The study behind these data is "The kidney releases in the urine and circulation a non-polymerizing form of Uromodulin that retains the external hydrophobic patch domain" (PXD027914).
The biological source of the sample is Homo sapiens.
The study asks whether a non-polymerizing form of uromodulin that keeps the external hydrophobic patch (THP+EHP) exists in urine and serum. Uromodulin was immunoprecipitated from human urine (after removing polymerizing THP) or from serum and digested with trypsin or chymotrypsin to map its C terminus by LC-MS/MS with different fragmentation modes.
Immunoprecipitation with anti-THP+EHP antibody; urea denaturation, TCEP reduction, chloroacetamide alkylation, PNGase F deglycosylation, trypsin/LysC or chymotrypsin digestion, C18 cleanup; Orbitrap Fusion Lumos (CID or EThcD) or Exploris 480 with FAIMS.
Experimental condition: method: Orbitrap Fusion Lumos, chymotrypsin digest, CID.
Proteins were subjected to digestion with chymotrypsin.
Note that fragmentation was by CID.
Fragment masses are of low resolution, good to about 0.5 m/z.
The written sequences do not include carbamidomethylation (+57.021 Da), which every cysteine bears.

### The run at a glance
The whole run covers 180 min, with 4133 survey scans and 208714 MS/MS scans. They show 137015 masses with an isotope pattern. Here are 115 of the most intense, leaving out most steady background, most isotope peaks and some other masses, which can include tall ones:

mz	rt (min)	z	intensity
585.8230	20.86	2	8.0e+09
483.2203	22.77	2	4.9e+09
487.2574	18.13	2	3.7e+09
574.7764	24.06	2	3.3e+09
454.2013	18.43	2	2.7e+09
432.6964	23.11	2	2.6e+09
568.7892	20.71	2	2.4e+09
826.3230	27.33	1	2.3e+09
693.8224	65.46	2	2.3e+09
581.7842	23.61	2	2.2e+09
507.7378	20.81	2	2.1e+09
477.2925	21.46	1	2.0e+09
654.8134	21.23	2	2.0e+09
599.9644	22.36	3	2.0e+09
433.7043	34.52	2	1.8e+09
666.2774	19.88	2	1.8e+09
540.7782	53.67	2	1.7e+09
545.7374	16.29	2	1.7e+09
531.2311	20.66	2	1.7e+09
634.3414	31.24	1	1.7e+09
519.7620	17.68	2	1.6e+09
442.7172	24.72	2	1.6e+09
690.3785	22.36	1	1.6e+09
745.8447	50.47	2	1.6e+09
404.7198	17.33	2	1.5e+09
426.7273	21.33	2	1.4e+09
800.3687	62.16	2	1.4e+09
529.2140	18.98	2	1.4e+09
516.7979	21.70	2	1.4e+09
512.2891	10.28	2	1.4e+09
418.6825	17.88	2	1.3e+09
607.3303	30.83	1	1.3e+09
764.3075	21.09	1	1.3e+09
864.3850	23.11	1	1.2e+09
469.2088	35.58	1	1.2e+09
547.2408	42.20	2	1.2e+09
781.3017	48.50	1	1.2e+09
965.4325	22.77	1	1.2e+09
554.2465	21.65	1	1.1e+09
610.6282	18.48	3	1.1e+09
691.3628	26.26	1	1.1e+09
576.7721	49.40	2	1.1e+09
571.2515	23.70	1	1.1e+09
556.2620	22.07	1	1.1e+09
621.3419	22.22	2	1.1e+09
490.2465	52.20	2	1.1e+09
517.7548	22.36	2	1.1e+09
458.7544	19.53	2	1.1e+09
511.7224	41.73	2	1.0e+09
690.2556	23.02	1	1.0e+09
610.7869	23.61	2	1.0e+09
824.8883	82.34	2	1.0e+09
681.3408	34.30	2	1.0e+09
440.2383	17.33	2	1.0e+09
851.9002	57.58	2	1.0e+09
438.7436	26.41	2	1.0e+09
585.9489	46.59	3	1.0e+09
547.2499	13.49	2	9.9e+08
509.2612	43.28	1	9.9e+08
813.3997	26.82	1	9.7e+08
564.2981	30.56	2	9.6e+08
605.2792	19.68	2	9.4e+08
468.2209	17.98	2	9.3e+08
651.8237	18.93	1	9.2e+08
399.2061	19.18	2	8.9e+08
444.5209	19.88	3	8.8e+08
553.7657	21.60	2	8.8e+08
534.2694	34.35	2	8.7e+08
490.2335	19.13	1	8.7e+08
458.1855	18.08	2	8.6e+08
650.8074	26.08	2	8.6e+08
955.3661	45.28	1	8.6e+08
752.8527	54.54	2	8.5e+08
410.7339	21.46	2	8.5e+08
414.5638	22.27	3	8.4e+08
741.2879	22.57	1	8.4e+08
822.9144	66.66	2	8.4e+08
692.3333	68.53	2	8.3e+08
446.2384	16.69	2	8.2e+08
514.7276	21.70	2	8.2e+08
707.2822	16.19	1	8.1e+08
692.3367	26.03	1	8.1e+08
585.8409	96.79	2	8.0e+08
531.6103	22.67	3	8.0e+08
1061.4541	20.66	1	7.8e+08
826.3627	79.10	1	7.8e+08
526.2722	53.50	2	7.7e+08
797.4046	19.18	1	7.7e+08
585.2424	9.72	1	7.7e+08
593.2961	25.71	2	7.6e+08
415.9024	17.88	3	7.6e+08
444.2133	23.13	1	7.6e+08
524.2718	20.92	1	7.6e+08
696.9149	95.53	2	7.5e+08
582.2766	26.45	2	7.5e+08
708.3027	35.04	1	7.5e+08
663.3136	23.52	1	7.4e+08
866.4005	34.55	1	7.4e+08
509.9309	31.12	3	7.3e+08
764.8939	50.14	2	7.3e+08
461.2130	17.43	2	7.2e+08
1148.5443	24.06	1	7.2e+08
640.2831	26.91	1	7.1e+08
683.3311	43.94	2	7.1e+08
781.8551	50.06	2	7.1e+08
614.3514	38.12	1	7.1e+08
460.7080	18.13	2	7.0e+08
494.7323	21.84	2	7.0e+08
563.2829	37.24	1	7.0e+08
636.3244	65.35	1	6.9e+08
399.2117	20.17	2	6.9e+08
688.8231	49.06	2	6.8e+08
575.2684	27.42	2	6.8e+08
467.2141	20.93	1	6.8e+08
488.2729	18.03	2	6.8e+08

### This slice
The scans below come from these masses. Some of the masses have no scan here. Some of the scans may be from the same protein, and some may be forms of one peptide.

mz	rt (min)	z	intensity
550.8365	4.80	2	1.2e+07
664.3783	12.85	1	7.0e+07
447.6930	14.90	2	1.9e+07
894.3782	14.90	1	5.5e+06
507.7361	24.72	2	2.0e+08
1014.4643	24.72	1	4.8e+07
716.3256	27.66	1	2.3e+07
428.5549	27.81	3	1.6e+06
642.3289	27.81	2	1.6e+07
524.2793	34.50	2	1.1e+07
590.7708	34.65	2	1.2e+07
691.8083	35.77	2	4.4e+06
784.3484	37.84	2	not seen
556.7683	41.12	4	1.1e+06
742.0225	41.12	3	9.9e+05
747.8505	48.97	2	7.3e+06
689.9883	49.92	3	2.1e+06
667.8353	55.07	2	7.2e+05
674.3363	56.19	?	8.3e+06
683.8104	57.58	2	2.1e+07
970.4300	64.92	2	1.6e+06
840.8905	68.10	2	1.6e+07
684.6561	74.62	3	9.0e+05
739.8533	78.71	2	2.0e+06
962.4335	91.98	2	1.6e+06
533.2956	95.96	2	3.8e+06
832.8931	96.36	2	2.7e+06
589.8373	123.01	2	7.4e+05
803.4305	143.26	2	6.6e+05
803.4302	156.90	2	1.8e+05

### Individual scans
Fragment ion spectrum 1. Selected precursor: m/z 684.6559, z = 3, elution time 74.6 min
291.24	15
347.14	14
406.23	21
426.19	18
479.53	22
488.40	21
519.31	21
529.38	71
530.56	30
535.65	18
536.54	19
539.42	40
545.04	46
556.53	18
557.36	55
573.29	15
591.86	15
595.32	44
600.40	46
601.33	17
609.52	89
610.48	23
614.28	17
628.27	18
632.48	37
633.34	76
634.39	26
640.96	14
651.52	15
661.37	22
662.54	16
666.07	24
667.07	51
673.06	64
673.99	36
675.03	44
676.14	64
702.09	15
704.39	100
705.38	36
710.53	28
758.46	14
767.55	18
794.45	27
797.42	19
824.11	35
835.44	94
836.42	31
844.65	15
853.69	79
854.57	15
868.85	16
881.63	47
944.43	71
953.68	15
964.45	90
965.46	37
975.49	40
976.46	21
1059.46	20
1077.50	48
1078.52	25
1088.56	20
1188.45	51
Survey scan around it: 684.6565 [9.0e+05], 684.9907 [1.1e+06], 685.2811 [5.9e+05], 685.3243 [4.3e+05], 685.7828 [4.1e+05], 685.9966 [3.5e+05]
Interpretation: WCDAKQSVIEMANLDGSK (confidence 99%)
From: Pro-epidermal growth factor (EGF, P01133)
Fragment assignments:
* 291.24 = y3
* 406.23 = y4
* 519.31 = y5
* 633.34 = y6
* 704.39 = y7
* 835.44 = y8
* 964.45 = y9
* 1077.50 = y10
* 539.42 = y10²⁺
* 632.48 = y12²⁺
* 853.69 = y16²⁺
* 347.14 = b2
* 661.37 = b5
* 975.49 = b8
* 488.40 = b8²⁺
* 1088.56 = b9
* 545.04 = b9²⁺
* 609.52 = b10²⁺
* 675.03 = b11²⁺
* 710.53 = b12²⁺
* 767.55 = b13²⁺
* 824.11 = b14²⁺
* 881.63 = b15²⁺
* 953.68 = b17²⁺
* 666.07 = b11-H2O²⁺
* 758.46 = b13-H2O²⁺
* 634.39 = y6+i
* 705.38 = y7+i
* 836.42 = y8+i
* 965.46 = y9+i
* 976.46 = b8+i
* 1078.52 = y10+i

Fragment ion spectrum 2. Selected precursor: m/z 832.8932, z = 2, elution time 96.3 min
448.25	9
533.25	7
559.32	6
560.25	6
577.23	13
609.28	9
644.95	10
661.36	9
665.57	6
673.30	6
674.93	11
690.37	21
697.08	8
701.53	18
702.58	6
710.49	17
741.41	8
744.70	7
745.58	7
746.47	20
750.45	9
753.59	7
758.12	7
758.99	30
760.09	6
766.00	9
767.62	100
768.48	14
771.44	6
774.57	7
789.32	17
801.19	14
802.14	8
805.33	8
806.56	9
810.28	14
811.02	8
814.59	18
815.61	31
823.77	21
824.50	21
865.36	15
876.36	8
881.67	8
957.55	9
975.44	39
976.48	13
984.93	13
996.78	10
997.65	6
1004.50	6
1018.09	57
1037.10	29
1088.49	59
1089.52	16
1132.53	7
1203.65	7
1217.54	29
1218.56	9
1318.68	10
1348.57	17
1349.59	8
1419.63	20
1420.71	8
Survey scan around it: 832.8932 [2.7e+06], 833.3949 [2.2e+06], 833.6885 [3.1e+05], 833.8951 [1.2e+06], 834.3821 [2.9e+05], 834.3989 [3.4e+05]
Against scan 1, the neutral mass is about 387.17 Da lighter. Recurring here: scan 1's b5, b8, b9, b10²⁺, b11²⁺, b12²⁺ and b13²⁺. Shifted by that mass: scan 1's y8 to 448.25 (y4 here), y9 to 577.23 (y5 here), y10 to 690.37 (y6 here).
Interpretation: WCDAKQSVIEMANL (confidence 99%)
From: Pro-epidermal growth factor (EGF, P01133)
Fragment assignments:
* 448.25 = y4
* 577.23 = y5
* 690.37 = y6
* 1004.50 = y9
* 1132.53 = y10
* 1203.65 = y11
* 1318.68 = y12
* 533.25 = b4
* 661.36 = b5
* 975.44 = b8
* 1088.49 = b9
* 1217.54 = b10
* 609.28 = b10²⁺
* 1348.57 = b11
* 674.93 = b11²⁺
* 1419.63 = b12
* 710.49 = b12²⁺
* 767.62 = b13²⁺
* 559.32 = y5-H2O
* 560.25 = y5-NH3
* 673.30 = y6-NH3
* 789.32 = b6 or y7
* 823.77 = precursor-H2O²⁺
* 976.48 = b8+i
* 1089.52 = b9+i
* 1218.56 = b10+i
* 1349.59 = b11+i
* 1420.71 = b12+i

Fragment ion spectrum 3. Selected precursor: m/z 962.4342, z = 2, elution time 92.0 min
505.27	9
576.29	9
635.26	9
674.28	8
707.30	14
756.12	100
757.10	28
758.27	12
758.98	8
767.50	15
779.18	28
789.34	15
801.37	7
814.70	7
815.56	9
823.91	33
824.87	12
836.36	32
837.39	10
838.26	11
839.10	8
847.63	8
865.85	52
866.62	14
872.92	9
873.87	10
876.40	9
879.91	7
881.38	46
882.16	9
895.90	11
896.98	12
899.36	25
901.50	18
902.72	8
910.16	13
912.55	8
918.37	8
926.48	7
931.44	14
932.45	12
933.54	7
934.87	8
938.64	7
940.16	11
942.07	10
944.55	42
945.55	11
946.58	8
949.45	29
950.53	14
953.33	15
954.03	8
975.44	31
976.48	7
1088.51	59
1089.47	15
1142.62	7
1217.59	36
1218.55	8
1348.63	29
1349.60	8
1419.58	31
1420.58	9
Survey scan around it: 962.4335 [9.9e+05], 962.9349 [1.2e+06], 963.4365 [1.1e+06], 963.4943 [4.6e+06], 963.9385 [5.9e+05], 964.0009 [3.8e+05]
Against scan 1, the neutral mass is about 128.09 Da lighter. Recurring here: that scan's b8, b9, b13²⁺, b14²⁺ and b15²⁺. Shifted by that mass: that scan's y6 to 505.27 (y5 here), y7 to 576.29 (y6 here), y8 to 707.30 (y7 here), y9 to 836.36 (y8 here), y10 to 949.45 (y9 here).
Interpretation: WCDAKQSVIEMANLDGS (confidence 99%)
From: Pro-epidermal growth factor (EGF, P01133)
Fragment assignments:
* 505.27 = y5
* 576.29 = y6
* 707.30 = y7
* 836.36 = y8
* 949.45 = y9
* 789.34 = b6
* 876.40 = b7
* 975.44 = b8
* 1088.51 = b9
* 1217.59 = b10
* 1348.63 = b11
* 1419.58 = b12
* 767.50 = b13²⁺
* 823.91 = b14²⁺
* 881.38 = b15²⁺
* 931.44 = y9-H2O
* 953.33 = precursor-H2O²⁺
* 837.39 = y8+i
* 950.53 = y9+i
* 976.48 = b8+i
* 1089.47 = b9+i
* 1218.55 = b10+i
* 1349.60 = b11+i
* 1420.58 = b12+i

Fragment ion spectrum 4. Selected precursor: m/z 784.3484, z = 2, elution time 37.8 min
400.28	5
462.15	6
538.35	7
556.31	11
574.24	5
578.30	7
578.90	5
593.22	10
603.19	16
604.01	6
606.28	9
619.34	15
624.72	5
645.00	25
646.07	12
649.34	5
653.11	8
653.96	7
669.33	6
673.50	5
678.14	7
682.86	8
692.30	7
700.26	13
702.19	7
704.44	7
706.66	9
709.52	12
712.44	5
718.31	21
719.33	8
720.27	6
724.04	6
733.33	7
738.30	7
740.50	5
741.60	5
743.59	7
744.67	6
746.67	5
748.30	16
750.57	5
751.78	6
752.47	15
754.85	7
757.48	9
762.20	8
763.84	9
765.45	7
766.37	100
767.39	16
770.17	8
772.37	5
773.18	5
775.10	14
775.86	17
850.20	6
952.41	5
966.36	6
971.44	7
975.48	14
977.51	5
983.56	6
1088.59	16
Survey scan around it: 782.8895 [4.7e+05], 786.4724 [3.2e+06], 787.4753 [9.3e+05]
Relative to scan 2, the neutral mass is about 97.09 Da lighter. Recurring here: scan 2's b8 and b9. Shifted by that mass: that scan's y6 to 593.22 (y5 here).
Interpretation: WCDAKQSVIEM(ox)AN (confidence 99%)
From: Pro-epidermal growth factor (EGF, P01133)
Fragment assignments:
* 593.22 = y5
* 692.30 = y6
* 975.48 = b8
* 1088.59 = b9
* 772.37 = b6-NH3

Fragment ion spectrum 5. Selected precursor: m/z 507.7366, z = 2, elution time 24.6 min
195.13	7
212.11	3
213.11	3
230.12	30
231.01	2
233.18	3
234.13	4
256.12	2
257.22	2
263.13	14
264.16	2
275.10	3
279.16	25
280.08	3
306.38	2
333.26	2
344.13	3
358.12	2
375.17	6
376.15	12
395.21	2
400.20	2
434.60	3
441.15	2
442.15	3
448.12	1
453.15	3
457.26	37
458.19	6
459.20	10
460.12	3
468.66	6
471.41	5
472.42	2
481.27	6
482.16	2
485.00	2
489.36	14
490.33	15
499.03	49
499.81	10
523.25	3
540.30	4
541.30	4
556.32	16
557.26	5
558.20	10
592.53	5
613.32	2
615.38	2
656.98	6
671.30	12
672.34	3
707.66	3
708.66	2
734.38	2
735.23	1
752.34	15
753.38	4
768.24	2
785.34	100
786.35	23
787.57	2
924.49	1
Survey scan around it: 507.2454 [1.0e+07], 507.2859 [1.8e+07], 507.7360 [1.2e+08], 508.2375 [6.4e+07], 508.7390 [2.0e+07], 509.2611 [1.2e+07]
Interpretation: TQNDVGHPF (confidence 99%)
From: Pro-epidermal growth factor (EGF, P01133)
Fragment assignments:
* 263.13 = y2
* 400.20 = y3
* 457.26 = y4
* 556.32 = y5
* 671.30 = y6
* 785.34 = y7
* 230.12 = b2
* 344.13 = b3
* 459.20 = b4
* 558.20 = b5
* 615.38 = b6
* 752.34 = b7
* 212.11 = b2-H2O
* 213.11 = b2-NH3
* 441.15 = b4-H2O
* 442.15 = b4-NH3
* 540.30 = b5-H2O
* 541.30 = b5-NH3
* 734.38 = b7-H2O
* 499.03 = precursor-H2O²⁺
* 458.19 = y4+i
* 460.12 = b4+i
* 557.26 = y5+i
* 672.34 = y6+i
* 753.38 = b7+i
* 786.35 = y7+i

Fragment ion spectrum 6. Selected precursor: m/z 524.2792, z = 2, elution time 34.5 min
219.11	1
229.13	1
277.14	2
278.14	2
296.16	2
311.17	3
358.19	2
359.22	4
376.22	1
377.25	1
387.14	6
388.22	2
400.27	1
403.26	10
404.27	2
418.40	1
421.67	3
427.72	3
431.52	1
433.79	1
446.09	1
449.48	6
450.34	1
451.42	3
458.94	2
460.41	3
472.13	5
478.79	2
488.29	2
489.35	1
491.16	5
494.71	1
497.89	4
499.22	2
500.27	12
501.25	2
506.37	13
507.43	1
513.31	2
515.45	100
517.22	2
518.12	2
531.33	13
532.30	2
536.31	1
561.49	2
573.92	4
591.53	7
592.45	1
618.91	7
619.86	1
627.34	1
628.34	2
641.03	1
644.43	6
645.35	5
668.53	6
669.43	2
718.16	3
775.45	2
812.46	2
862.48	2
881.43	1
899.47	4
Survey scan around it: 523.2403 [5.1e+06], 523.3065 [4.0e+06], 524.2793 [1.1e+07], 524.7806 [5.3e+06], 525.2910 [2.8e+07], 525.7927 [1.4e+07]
Interpretation: QGSMLKPSSL (confidence 99%)
From: Pro-epidermal growth factor (EGF, P01133)
Fragment assignments:
* 403.26 = y4
* 531.33 = y5
* 644.43 = y6
* 775.45 = y7
* 460.41 = y9²⁺
* 645.35 = b6
* 387.14 = b4-NH3
* 500.27 = b5-NH3
* 812.46 = b8-NH3
* 899.47 = b9-NH3
* 515.45 = precursor-H2O²⁺
* 388.22 = b4-NH3+i
* 501.25 = b5-NH3+i
* 532.30 = y5+i

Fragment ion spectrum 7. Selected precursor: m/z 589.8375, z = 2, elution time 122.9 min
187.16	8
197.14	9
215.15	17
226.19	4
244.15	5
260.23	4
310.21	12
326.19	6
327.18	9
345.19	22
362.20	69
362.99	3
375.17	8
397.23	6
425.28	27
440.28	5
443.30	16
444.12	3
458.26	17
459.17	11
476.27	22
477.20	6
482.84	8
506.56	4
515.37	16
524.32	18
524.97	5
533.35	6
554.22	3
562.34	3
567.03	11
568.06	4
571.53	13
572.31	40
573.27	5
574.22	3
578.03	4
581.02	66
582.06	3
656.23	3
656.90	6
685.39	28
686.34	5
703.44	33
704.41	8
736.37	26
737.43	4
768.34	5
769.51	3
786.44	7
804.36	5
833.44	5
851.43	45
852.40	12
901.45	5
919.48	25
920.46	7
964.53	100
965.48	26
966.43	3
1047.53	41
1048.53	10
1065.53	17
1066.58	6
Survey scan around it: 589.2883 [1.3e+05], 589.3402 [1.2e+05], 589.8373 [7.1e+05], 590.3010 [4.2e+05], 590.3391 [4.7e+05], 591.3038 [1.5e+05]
Interpretation: ITIDFLTDKL (confidence 99%)
From: Pro-epidermal growth factor (EGF, P01133)
Fragment assignments:
* 260.23 = y2
* 375.17 = y3
* 476.27 = y4
* 736.37 = y6
* 851.43 = y7
* 964.53 = y8
* 482.84 = y8²⁺
* 1065.53 = y9
* 533.35 = y9²⁺
* 215.15 = b2
* 443.30 = b4
* 703.44 = b6
* 804.36 = b7
* 919.48 = b8
* 1047.53 = b9
* 458.26 = y4-H2O
* 833.44 = y7-H2O
* 197.14 = b2-H2O
* 310.21 = b3-H2O
* 425.28 = b4-H2O
* 685.39 = b6-H2O
* 786.44 = b7-H2O
* 901.45 = b8-H2O
* 187.16 = a2
* 562.34 = a5
* 524.32 = b9²⁺ or y9-H2O²⁺
* 572.31 = b5-H2O or y5-NH3
* 581.02 = precursor-H2O²⁺
* 444.12 = b4+i
* 477.20 = y4+i
* 686.34 = b6-H2O+i
* 704.41 = b6+i
* 737.43 = y6+i
* 852.40 = y7+i
* 920.46 = b8+i
* 965.48 = y8+i
* 1066.58 = y9+i

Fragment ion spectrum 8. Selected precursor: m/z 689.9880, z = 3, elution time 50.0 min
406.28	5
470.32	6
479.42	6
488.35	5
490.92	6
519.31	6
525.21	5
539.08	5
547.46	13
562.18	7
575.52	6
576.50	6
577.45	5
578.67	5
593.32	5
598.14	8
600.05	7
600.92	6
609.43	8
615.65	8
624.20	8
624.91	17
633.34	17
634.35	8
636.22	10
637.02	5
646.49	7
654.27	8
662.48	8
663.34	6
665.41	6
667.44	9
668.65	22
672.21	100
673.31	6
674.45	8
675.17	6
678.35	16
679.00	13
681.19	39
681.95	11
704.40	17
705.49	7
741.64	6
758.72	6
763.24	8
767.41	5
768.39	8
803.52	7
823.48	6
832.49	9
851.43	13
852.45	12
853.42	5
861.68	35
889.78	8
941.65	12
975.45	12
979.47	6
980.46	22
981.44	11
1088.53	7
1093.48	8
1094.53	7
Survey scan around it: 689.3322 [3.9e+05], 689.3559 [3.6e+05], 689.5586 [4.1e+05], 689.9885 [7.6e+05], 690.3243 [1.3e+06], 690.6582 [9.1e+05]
Compared with scan 1, this peptide measures about 16.00 Da heavier. Shared peaks include scan 1's b8, b9, b10²⁺, y4, y5, y6 and y7. Shifted by that mass, divided by the ion's charge: scan 1's b15²⁺ to 889.78, y8 to 851.43, y9 to 980.46, y10 to 1093.48, y10²⁺ to 547.46.
Interpretation: WCDAKQSVIEM(ox)ANLDGSK (confidence 99%)
From: Pro-epidermal growth factor (EGF, P01133)
Fragment assignments:
* 406.28 = y4
* 519.31 = y5
* 633.34 = y6
* 704.40 = y7
* 851.43 = y8
* 980.46 = y9
* 490.92 = y9²⁺
* 1093.48 = y10
* 547.46 = y10²⁺
* 768.39 = y14²⁺
* 861.68 = y16²⁺
* 941.65 = y17²⁺
* 975.45 = b8
* 1088.53 = b9
* 609.43 = b10²⁺
* 889.78 = b15²⁺
* 634.35 = y6+i
* 705.49 = y7+i
* 981.44 = y9+i
* 1094.53 = y10+i

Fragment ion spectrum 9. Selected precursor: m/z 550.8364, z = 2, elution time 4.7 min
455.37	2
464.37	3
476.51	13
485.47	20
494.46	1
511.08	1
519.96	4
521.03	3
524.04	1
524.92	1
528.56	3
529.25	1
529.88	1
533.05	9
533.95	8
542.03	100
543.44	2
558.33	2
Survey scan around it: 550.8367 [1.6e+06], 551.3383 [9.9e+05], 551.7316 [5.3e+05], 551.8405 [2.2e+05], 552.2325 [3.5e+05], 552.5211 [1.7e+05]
Interpretation: RTGKDRVRL (confidence 65%)
From: Pro-epidermal growth factor (EGF, P01133), if the peptide is right
Fragment assignments:
* 543.44 = y4
* 485.47 = b8²⁺
* 542.03 = precursor-H2O²⁺

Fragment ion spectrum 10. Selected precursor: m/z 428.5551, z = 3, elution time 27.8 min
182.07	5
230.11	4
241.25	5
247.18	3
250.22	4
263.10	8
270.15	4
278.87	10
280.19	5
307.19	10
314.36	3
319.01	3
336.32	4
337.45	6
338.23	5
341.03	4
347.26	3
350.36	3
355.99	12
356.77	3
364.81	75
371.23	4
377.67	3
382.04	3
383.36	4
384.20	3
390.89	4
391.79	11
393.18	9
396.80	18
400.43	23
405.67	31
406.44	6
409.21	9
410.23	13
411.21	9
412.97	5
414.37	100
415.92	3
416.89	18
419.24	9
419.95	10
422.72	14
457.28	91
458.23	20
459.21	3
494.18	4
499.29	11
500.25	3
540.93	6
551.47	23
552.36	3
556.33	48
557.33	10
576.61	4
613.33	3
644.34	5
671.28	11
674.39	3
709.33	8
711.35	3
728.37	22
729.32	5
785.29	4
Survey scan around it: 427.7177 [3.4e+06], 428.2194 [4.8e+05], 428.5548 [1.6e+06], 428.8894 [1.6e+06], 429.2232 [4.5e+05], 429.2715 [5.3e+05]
Compared with scan 5, this peptide measures about 269.18 Da heavier. The peaks in common include scan 5's y2, y4, y5, y6 and y7. Moved by the same mass: that scan's b2 to 499.29 (b4 here), b3 to 613.33 (b5 here), b4 to 728.37 (b6 here).
Interpretation: RLTQNDVGHPF (confidence 99%)
From: Pro-epidermal growth factor (EGF, P01133)
Fragment assignments:
* 263.10 = y2
* 457.28 = y4
* 556.33 = y5
* 278.87 = y5²⁺
* 671.28 = y6
* 336.32 = y6²⁺
* 785.29 = y7
* 393.18 = y7²⁺
* 270.15 = b2
* 371.23 = b3
* 499.29 = b4
* 613.33 = b5
* 307.19 = b5²⁺
* 728.37 = b6
* 364.81 = b6²⁺
* 414.37 = b7²⁺
* 422.72 = precursor-H2O³⁺
* 458.23 = y4+i
* 500.25 = b4+i
* 557.33 = y5+i
* 729.32 = b6+i

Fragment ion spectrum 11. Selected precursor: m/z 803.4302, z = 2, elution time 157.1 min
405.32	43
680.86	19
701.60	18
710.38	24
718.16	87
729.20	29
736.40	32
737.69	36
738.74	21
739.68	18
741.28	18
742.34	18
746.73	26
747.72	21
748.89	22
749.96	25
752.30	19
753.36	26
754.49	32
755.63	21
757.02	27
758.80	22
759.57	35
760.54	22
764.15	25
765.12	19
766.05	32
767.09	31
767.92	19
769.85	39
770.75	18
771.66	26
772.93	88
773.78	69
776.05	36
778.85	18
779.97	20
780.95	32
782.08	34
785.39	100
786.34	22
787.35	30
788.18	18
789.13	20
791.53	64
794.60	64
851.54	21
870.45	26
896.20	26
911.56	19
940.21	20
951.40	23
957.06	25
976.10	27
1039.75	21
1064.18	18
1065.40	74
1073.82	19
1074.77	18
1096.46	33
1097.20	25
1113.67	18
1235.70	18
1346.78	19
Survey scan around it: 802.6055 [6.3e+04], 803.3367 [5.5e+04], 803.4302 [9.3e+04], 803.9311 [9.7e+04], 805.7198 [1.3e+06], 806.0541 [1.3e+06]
Relative to scan 7, the neutral mass is about 427.19 Da heavier. The peaks in common include scan 7's y6, y7 and y9. Shifted by that mass: scan 7's b4 to 870.45 (b8 here), b8 to 1346.78 (b12 here).
Interpretation: WPSGITIDFLTDKL (confidence 98%)
From: Pro-epidermal growth factor (EGF, P01133)
Fragment assignments:
* 736.40 = y6
* 851.54 = y7
* 1065.40 = y9
* 1235.70 = y11
* 710.38 = y13²⁺
* 870.45 = b8
* 1346.78 = b12
* 794.60 = precursor-H2O²⁺

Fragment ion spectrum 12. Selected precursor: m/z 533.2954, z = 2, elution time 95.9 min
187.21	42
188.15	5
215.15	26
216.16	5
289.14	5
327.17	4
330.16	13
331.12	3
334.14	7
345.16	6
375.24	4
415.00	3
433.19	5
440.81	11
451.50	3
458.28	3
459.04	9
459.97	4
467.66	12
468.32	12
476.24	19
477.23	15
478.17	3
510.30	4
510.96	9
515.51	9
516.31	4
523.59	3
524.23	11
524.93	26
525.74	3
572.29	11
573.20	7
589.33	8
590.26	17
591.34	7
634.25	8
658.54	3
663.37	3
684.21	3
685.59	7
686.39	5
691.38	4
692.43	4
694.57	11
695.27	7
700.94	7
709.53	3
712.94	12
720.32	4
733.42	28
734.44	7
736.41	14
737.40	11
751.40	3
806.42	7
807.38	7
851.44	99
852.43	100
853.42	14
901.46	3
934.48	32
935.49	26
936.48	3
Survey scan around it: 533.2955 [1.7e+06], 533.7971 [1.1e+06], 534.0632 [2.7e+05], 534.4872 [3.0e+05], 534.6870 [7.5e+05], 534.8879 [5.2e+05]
Against scan 7, this peptide measures about 113.08 Da lighter. The peaks in common include that scan's y3, y4, y6 and y7. Moved by the same mass: scan 7's b4 to 330.16 (b3 here), b6 to 590.26 (b5 here), b7 to 691.38 (b6 here), b8 to 806.42 (b7 here), b9 to 934.48 (b8 here).
Interpretation: TIDFLTDKL (confidence 99%)
From: Pro-epidermal growth factor (EGF, P01133)
Fragment assignments:
* 375.24 = y3
* 476.24 = y4
* 589.33 = y5
* 736.41 = y6
* 851.44 = y7
* 215.15 = b2
* 330.16 = b3
* 477.23 = b4
* 590.26 = b5
* 691.38 = b6
* 806.42 = b7
* 934.48 = b8
* 458.28 = y4-H2O
* 187.21 = a2
* 663.37 = a6
* 572.29 = b5-H2O or y5-NH3
* 524.23 = precursor-H2O²⁺
* 478.17 = b4+i
* 591.34 = b5+i

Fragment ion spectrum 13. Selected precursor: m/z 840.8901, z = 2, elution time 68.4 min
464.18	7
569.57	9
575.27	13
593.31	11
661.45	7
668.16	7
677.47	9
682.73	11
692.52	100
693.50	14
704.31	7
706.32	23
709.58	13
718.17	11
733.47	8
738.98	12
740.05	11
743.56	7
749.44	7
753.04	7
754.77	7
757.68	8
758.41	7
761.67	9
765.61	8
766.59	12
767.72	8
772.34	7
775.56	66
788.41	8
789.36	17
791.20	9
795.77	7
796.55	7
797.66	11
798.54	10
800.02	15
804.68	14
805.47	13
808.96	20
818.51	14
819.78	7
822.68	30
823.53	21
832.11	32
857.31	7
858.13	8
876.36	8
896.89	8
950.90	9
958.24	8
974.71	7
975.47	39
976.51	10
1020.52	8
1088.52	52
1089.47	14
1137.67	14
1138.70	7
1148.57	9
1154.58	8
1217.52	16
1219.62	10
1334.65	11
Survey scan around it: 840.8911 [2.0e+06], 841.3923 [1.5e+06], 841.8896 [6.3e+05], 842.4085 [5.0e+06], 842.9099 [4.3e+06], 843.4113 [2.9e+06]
Relative to scan 2, this peptide measures about 15.99 Da heavier. The peaks in common include scan 2's b5, b8, b9 and b10. Shifted by that mass, divided by the ion's charge: scan 2's b13²⁺ to 775.56, y4 to 464.18, y5 to 593.31, y6 to 706.32, y9 to 1020.52.
Interpretation: WCDAKQSVIEM(ox)ANL (confidence 99%)
From: Pro-epidermal growth factor (EGF, P01133)
Fragment assignments:
* 464.18 = y4
* 593.31 = y5
* 706.32 = y6
* 805.47 = y7
* 1020.52 = y9
* 1148.57 = y10
* 1219.62 = y11
* 1334.65 = y12
* 661.45 = b5
* 789.36 = b6
* 876.36 = b7
* 975.47 = b8
* 1088.52 = b9
* 1217.52 = b10
* 775.56 = b13²⁺
* 575.27 = y5-H2O
* 788.41 = y7-NH3
* 772.34 = b6-NH3
* 832.11 = precursor-H2O²⁺
* 976.51 = b8+i
* 1089.47 = b9+i

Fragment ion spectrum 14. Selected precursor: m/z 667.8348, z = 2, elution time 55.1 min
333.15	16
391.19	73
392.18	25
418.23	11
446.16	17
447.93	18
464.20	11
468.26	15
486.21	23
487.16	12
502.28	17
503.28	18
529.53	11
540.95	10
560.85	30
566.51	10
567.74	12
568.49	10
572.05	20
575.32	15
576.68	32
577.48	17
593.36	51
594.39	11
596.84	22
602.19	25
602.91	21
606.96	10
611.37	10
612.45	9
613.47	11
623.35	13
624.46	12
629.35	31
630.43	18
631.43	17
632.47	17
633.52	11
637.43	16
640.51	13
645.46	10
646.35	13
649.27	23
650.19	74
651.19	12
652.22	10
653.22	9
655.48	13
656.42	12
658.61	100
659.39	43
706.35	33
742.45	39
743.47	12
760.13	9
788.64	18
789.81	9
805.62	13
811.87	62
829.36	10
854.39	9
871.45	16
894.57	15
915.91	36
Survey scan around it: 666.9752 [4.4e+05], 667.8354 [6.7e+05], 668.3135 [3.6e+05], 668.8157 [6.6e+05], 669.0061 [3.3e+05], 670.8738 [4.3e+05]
Relative to scan 13, the neutral mass is about 346.11 Da lighter. Shared peaks include scan 13's y4, y5, y6 and y7. Shifted by that mass: scan 13's b8 to 629.35 (b6 here), b9 to 742.45 (b7 here), b10 to 871.45 (b8 here).
Interpretation: DAKQSVIEM(ox)ANL (confidence 90%)
From: Pro-epidermal growth factor (EGF, P01133)
Fragment assignments:
* 464.20 = y4
* 593.36 = y5
* 706.35 = y6
* 805.62 = y7
* 629.35 = b6
* 742.45 = b7
* 871.45 = b8
* 611.37 = b6-H2O
* 502.28 = a5
* 658.61 = precursor-H2O²⁺
* 594.39 = y5+i
* 743.47 = b7+i

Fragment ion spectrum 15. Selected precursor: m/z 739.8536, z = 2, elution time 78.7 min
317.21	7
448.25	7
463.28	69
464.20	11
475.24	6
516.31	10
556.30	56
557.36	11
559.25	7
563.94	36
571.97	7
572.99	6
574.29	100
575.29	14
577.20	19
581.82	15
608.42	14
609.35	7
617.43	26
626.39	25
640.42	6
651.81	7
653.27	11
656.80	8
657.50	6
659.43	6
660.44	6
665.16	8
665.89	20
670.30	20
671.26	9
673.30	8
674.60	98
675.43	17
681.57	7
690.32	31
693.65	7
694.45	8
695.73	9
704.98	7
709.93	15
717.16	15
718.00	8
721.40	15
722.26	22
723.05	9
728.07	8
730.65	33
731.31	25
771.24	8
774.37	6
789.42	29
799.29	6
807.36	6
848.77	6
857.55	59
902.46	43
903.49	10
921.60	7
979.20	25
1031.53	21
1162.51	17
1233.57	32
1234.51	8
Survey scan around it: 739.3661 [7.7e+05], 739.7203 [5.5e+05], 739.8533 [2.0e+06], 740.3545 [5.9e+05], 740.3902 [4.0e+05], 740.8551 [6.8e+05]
Compared with scan 2, this peptide measures about 186.08 Da lighter. The peaks in common include scan 2's y4, y5 and y6. Moved by the same mass, divided by the ion's charge: that scan's b5 to 475.24 (b4 here), b9 to 902.46 (b8 here), b10 to 1031.53 (b9 here), b10²⁺ to 516.31 (b9²⁺ here), b11 to 1162.51 (b10 here).
Interpretation: CDAKQSVIEMANL (confidence 99%)
From: Pro-epidermal growth factor (EGF, P01133)
Fragment assignments:
* 317.21 = y3
* 448.25 = y4
* 577.20 = y5
* 690.32 = y6
* 789.42 = y7
* 475.24 = b4
* 902.46 = b8
* 1031.53 = b9
* 516.31 = b9²⁺
* 1162.51 = b10
* 581.82 = b10²⁺
* 1233.57 = b11
* 617.43 = b11²⁺
* 674.60 = b12²⁺
* 559.25 = y5-H2O
* 673.30 = b6-NH3 or y6-NH3
* 730.65 = precursor-H2O²⁺
* 903.49 = b8+i
* 1234.51 = b11+i

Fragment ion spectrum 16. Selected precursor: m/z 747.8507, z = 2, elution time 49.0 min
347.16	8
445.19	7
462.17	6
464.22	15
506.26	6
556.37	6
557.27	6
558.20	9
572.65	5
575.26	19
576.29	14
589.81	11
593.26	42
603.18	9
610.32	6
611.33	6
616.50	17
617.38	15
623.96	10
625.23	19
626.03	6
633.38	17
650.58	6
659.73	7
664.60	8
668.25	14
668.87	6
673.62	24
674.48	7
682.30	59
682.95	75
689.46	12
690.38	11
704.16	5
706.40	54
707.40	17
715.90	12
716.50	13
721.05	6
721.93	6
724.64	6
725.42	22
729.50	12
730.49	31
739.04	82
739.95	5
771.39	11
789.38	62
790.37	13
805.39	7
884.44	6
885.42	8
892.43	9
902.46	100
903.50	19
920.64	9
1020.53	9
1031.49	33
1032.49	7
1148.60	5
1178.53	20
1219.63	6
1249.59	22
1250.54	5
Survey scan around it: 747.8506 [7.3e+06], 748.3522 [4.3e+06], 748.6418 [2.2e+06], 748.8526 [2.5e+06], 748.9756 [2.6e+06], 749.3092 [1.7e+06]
Compared with scan 15, this peptide measures about 15.99 Da heavier. The peaks in common include scan 15's b8 and b9. Moved by the same mass, divided by the ion's charge: scan 15's b10 to 1178.53, b10²⁺ to 589.81, b11 to 1249.59, b12²⁺ to 682.30, y4 to 464.22.
Interpretation: CDAKQSVIEM(ox)ANL (confidence 99%)
From: Pro-epidermal growth factor (EGF, P01133)
Fragment assignments:
* 464.22 = y4
* 593.26 = y5
* 706.40 = y6
* 805.39 = y7
* 892.43 = y8
* 1020.53 = y9
* 1148.60 = y10
* 1219.63 = y11
* 610.32 = y11²⁺
* 347.16 = b3
* 603.18 = b5
* 789.38 = b7
* 902.46 = b8
* 1031.49 = b9
* 1178.53 = b10
* 589.81 = b10²⁺
* 1249.59 = b11
* 682.30 = b12²⁺
* 771.39 = b7-H2O
* 884.44 = b8-H2O
* 885.42 = b8-NH3
* 575.26 = a5 or y5-H2O
* 739.04 = precursor-H2O²⁺
* 707.40 = y6+i
* 790.37 = b7+i
* 903.50 = b8+i
* 1032.49 = b9+i
* 1250.54 = b11+i

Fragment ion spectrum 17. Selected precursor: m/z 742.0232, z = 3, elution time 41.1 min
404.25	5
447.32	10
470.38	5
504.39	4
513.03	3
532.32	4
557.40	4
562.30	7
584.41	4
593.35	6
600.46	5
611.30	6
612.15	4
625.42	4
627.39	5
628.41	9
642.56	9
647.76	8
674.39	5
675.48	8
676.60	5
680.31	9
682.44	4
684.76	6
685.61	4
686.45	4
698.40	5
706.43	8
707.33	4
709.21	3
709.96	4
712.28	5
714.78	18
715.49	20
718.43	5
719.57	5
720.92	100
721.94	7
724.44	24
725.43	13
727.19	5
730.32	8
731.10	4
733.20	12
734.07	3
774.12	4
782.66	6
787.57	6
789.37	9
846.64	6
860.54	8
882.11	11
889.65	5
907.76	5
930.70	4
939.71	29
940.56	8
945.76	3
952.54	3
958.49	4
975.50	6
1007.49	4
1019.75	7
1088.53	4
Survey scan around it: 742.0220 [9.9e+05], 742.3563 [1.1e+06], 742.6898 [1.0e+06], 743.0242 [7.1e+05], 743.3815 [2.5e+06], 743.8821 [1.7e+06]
Compared with scan 8, the neutral mass is about 156.11 Da heavier. Recurring here: scan 8's b8 and b9. Moved by the same mass, divided by the ion's charge: that scan's y4 to 562.30 (y5 here), y5 to 675.48 (y6 here), y7 to 860.54 (y8 here), y8 to 1007.49 (y9 here), y10²⁺ to 625.42 (y11²⁺ here).
Interpretation: WCDAKQSVIEM(ox)ANLDGSKR (confidence 99%)
From: Pro-epidermal growth factor (EGF, P01133)
Fragment assignments:
* 447.32 = y4
* 562.30 = y5
* 675.48 = y6
* 860.54 = y8
* 1007.49 = y9
* 504.39 = y9²⁺
* 625.42 = y11²⁺
* 882.11 = y16²⁺
* 939.71 = y17²⁺
* 680.31 = y18³⁺
* 975.50 = b8
* 1088.53 = b9
* 958.49 = b8-NH3
* 789.37 = b6 or y7
* 676.60 = y6+i

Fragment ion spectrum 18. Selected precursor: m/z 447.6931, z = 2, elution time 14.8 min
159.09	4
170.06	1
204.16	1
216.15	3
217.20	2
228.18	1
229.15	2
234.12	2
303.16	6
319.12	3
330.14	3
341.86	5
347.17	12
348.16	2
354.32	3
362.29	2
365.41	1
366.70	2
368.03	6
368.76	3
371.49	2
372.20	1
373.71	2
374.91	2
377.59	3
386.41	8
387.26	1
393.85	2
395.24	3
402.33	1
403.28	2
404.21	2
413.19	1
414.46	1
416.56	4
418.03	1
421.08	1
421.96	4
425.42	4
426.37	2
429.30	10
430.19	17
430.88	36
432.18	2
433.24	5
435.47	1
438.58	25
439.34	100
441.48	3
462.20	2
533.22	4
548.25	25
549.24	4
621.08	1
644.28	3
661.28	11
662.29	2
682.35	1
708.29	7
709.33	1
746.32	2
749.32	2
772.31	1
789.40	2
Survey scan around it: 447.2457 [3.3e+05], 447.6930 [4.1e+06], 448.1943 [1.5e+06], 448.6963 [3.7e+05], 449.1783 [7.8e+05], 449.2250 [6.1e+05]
Relative to scan 2, the neutral mass is about 770.40 Da lighter. The peaks in common include scan 2's b4 and b5. Shifted by that mass: scan 2's y9 to 234.12 (y2 here), y10 to 362.29 (y3 here), y11 to 433.24 (y4 here), y12 to 548.25 (y5 here).
Interpretation: WCDAKQS (confidence 99%)
From: Pro-epidermal growth factor (EGF, P01133)
Fragment assignments:
* 234.12 = y2
* 362.29 = y3
* 433.24 = y4
* 548.25 = y5
* 708.29 = y6
* 347.17 = b2
* 533.22 = b4
* 661.28 = b5
* 789.40 = b6
* 216.15 = y2-H2O
* 644.28 = b5-NH3
* 319.12 = a2
* 438.58 = precursor-H2O²⁺
* 549.24 = y5+i
* 662.29 = b5+i
* 709.33 = y6+i

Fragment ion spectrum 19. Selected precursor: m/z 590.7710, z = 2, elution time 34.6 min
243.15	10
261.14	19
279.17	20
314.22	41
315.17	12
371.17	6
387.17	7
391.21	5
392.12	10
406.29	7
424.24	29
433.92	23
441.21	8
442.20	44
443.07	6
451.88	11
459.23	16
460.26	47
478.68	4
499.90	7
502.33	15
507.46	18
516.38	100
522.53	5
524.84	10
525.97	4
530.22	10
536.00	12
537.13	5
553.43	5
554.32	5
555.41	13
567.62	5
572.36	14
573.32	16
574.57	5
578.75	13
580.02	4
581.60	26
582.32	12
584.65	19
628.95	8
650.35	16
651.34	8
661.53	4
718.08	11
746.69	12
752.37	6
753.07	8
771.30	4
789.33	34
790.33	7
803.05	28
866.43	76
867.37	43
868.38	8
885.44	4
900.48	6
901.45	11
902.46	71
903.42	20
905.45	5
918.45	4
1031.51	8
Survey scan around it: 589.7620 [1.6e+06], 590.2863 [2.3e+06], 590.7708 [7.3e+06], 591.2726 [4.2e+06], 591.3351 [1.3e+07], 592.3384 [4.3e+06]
Relative to scan 15, this peptide measures about 298.17 Da lighter. Shared peaks include that scan's b8, b9 and b9²⁺. Shifted by that mass: scan 15's y5 to 279.17 (y2 here), y6 to 392.12 (y3 here).
Interpretation: CDAKQSVIEM (confidence 99%)
From: Pro-epidermal growth factor (EGF, P01133)
Fragment assignments:
* 279.17 = y2
* 392.12 = y3
* 905.45 = y8
* 789.33 = b7
* 902.46 = b8
* 451.88 = b8²⁺
* 1031.51 = b9
* 516.38 = b9²⁺
* 261.14 = y2-H2O
* 771.30 = b7-H2O
* 885.44 = b8-NH3
* 790.33 = b7+i
* 903.42 = b8+i

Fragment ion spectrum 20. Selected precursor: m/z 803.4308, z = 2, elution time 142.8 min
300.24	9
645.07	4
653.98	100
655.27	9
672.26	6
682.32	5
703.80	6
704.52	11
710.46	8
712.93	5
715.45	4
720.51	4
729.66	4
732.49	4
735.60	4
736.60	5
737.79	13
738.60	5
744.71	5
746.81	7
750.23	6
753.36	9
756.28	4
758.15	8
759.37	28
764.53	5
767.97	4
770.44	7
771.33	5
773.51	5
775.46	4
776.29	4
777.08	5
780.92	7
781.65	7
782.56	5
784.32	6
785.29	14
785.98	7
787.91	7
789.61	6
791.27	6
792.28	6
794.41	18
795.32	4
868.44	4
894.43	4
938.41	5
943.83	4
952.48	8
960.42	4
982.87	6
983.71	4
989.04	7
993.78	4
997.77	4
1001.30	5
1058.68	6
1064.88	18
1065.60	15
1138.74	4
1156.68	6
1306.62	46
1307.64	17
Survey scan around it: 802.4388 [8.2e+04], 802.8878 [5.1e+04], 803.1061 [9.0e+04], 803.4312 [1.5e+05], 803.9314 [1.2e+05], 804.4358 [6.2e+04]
Interpretation: IWPSGITIDFLTDK (confidence 80%)
From: Pro-epidermal growth factor (EGF, P01133), if the peptide is right
Fragment assignments:
* 952.48 = y8
* 1065.60 = y9
* 1306.62 = y12
* 653.98 = y12²⁺
* 300.24 = b2
* 868.44 = b8
* 737.79 = y13-H2O²⁺
* 794.41 = precursor-H2O²⁺
* 1307.64 = y12+i

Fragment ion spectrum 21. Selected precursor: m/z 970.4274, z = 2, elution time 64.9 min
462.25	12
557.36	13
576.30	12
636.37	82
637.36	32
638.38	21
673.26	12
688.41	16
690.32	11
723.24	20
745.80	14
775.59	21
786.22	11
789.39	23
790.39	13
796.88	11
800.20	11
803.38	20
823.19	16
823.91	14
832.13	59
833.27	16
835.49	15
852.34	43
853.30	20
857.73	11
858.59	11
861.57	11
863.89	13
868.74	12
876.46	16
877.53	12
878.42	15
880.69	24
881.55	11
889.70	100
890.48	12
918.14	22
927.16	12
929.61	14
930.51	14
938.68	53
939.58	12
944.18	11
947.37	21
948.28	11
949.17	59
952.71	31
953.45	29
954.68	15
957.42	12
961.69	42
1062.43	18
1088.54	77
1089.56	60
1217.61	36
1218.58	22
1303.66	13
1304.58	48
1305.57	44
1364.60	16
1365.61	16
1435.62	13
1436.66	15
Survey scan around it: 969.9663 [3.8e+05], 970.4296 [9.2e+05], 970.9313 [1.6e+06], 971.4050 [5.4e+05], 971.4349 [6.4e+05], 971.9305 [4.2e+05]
Against scan 3, the neutral mass is about 15.99 Da heavier. Shared peaks include scan 3's b6, b7, b9, b10 and y6. Shifted by that mass, divided by the ion's charge: that scan's b11 to 1364.60, b12 to 1435.62, b14²⁺ to 832.13, b15²⁺ to 889.70, y7 to 723.24.
Interpretation: WCDAKQSVIEM(ox)ANLDGS (confidence 99%)
From: Pro-epidermal growth factor (EGF, P01133)
Fragment assignments:
* 576.30 = y6
* 723.24 = y7
* 852.34 = y8
* 462.25 = b3
* 789.39 = b6
* 876.46 = b7
* 1088.54 = b9
* 1217.61 = b10
* 1364.60 = b11
* 1435.62 = b12
* 832.13 = b14²⁺
* 889.70 = b15²⁺
* 957.42 = b8-H2O
* 961.69 = precursor-H2O²⁺
* 790.39 = b6+i
* 853.30 = y8+i
* 1089.56 = b9+i
* 1218.58 = b10+i
* 1365.61 = b11+i

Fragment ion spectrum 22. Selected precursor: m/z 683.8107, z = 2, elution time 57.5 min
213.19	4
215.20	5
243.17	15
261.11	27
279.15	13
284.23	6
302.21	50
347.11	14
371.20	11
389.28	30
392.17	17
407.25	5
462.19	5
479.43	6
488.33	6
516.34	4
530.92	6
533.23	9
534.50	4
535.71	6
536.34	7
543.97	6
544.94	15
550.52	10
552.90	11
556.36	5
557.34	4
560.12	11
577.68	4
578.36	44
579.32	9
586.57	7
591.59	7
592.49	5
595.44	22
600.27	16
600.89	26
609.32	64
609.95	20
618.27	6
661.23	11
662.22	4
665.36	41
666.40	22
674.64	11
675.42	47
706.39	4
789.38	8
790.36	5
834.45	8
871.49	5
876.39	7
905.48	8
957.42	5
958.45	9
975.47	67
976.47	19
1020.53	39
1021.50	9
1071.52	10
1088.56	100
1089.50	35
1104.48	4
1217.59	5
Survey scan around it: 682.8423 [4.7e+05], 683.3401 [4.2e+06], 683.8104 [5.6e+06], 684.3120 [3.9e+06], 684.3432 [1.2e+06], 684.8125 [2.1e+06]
Relative to scan 19, this peptide measures about 186.08 Da heavier. The peaks in common include scan 19's y2, y3 and y8. Moved by the same mass, divided by the ion's charge: scan 19's b7 to 975.47 (b8 here), b8 to 1088.56 (b9 here), b8²⁺ to 544.94 (b9²⁺ here), b9 to 1217.59 (b10 here), b9²⁺ to 609.32 (b10²⁺ here).
Interpretation: WCDAKQSVIEM (confidence 99%)
From: Pro-epidermal growth factor (EGF, P01133)
Fragment assignments:
* 279.15 = y2
* 392.17 = y3
* 578.36 = y5
* 706.39 = y6
* 834.45 = y7
* 905.48 = y8
* 1020.53 = y9
* 347.11 = b2
* 462.19 = b3
* 533.23 = b4
* 661.23 = b5
* 789.38 = b6
* 876.39 = b7
* 975.47 = b8
* 1088.56 = b9
* 544.94 = b9²⁺
* 1217.59 = b10
* 609.32 = b10²⁺
* 261.11 = y2-H2O
* 957.42 = b8-H2O
* 958.45 = b8-NH3
* 1071.52 = b9-NH3
* 674.64 = precursor-H2O²⁺
* 579.32 = y5+i
* 662.22 = b5+i
* 790.36 = b6+i
* 976.47 = b8+i
* 1021.50 = y9+i
* 1089.50 = b9+i

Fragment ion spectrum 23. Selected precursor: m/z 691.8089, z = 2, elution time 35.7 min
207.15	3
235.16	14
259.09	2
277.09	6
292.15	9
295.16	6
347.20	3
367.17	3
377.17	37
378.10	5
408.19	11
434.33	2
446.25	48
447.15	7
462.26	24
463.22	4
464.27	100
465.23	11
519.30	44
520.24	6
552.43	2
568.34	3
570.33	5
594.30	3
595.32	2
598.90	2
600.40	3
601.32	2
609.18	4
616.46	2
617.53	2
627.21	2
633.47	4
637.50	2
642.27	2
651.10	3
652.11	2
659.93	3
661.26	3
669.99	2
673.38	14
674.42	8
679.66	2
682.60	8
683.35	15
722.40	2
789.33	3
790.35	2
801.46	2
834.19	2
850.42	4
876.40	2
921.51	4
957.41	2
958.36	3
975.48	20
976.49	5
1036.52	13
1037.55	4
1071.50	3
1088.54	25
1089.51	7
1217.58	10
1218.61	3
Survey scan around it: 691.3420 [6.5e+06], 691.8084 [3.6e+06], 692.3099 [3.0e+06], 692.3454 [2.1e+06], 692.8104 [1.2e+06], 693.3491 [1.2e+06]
Compared with scan 22, the neutral mass is about 16.00 Da heavier. The peaks in common include scan 22's b2, b3, b5, b6, b7, b8, b9 and b10. Shifted by that mass: scan 22's y2 to 295.16, y3 to 408.19, y5 to 594.30, y6 to 722.40, y7 to 850.42.
Interpretation: WCDAKQSVIEM(ox) (confidence 99%)
From: Pro-epidermal growth factor (EGF, P01133)
Fragment assignments:
* 295.16 = y2
* 408.19 = y3
* 594.30 = y5
* 722.40 = y6
* 850.42 = y7
* 921.51 = y8
* 1036.52 = y9
* 598.90 = y10²⁺
* 347.20 = b2
* 462.26 = b3
* 661.26 = b5
* 789.33 = b6
* 876.40 = b7
* 975.48 = b8
* 1088.54 = b9
* 1217.58 = b10
* 277.09 = y2-H2O
* 957.41 = b8-H2O
* 958.36 = b8-NH3
* 1071.50 = b9-NH3
* 463.22 = b3+i
* 790.35 = b6+i
* 976.49 = b8+i
* 1037.55 = y9+i
* 1089.51 = b9+i
* 1218.61 = b10+i

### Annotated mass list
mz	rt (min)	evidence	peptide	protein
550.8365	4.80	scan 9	RTGKDRVRL (uncertain)	EGF, if the peptide is right
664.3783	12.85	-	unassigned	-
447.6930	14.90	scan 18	WCDAKQS	EGF
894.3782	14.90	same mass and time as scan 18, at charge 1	WCDAKQS	EGF
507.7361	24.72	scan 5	TQNDVGHPF	EGF
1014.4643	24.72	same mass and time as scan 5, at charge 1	TQNDVGHPF	EGF
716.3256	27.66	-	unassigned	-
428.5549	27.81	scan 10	RLTQNDVGHPF	EGF
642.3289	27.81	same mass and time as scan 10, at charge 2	RLTQNDVGHPF	EGF
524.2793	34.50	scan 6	QGSMLKPSSL	EGF
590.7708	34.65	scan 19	CDAKQSVIEM	EGF
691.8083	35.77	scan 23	WCDAKQSVIEM(ox)	EGF
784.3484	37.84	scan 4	WCDAKQSVIEM(ox)AN	EGF
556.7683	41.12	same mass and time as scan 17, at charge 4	WCDAKQSVIEM(ox)ANLDGSKR	EGF
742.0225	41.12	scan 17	WCDAKQSVIEM(ox)ANLDGSKR	EGF
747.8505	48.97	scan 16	CDAKQSVIEM(ox)ANL	EGF
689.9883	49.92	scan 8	WCDAKQSVIEM(ox)ANLDGSK	EGF
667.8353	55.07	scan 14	DAKQSVIEM(ox)ANL	EGF
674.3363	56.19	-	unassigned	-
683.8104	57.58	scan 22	WCDAKQSVIEM	EGF
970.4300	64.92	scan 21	WCDAKQSVIEM(ox)ANLDGS	EGF
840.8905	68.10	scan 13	WCDAKQSVIEM(ox)ANL	EGF
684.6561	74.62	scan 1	WCDAKQSVIEMANLDGSK	EGF
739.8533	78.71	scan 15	CDAKQSVIEMANL	EGF
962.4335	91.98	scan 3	WCDAKQSVIEMANLDGS	EGF
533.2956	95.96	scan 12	TIDFLTDKL	EGF
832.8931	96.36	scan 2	WCDAKQSVIEMANL	EGF
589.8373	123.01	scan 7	ITIDFLTDKL	EGF
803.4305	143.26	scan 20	IWPSGITIDFLTDK (uncertain)	EGF, if the peptide is right
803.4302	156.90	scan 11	WPSGITIDFLTDKL	EGF

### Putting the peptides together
- Scans 1, 2, 3, 4, 5, 6, 7, 8, 10, 11, 12, 13, 14, 15, 16, 17, 18, 19, 21, 22 and 23: 16 peptides of Pro-epidermal growth factor (EGF, P01133). These scans cover residues 643-656, 658-676, 678-688 and 722-731 of its 1207 residues. Scans 9 and 20 may belong here too.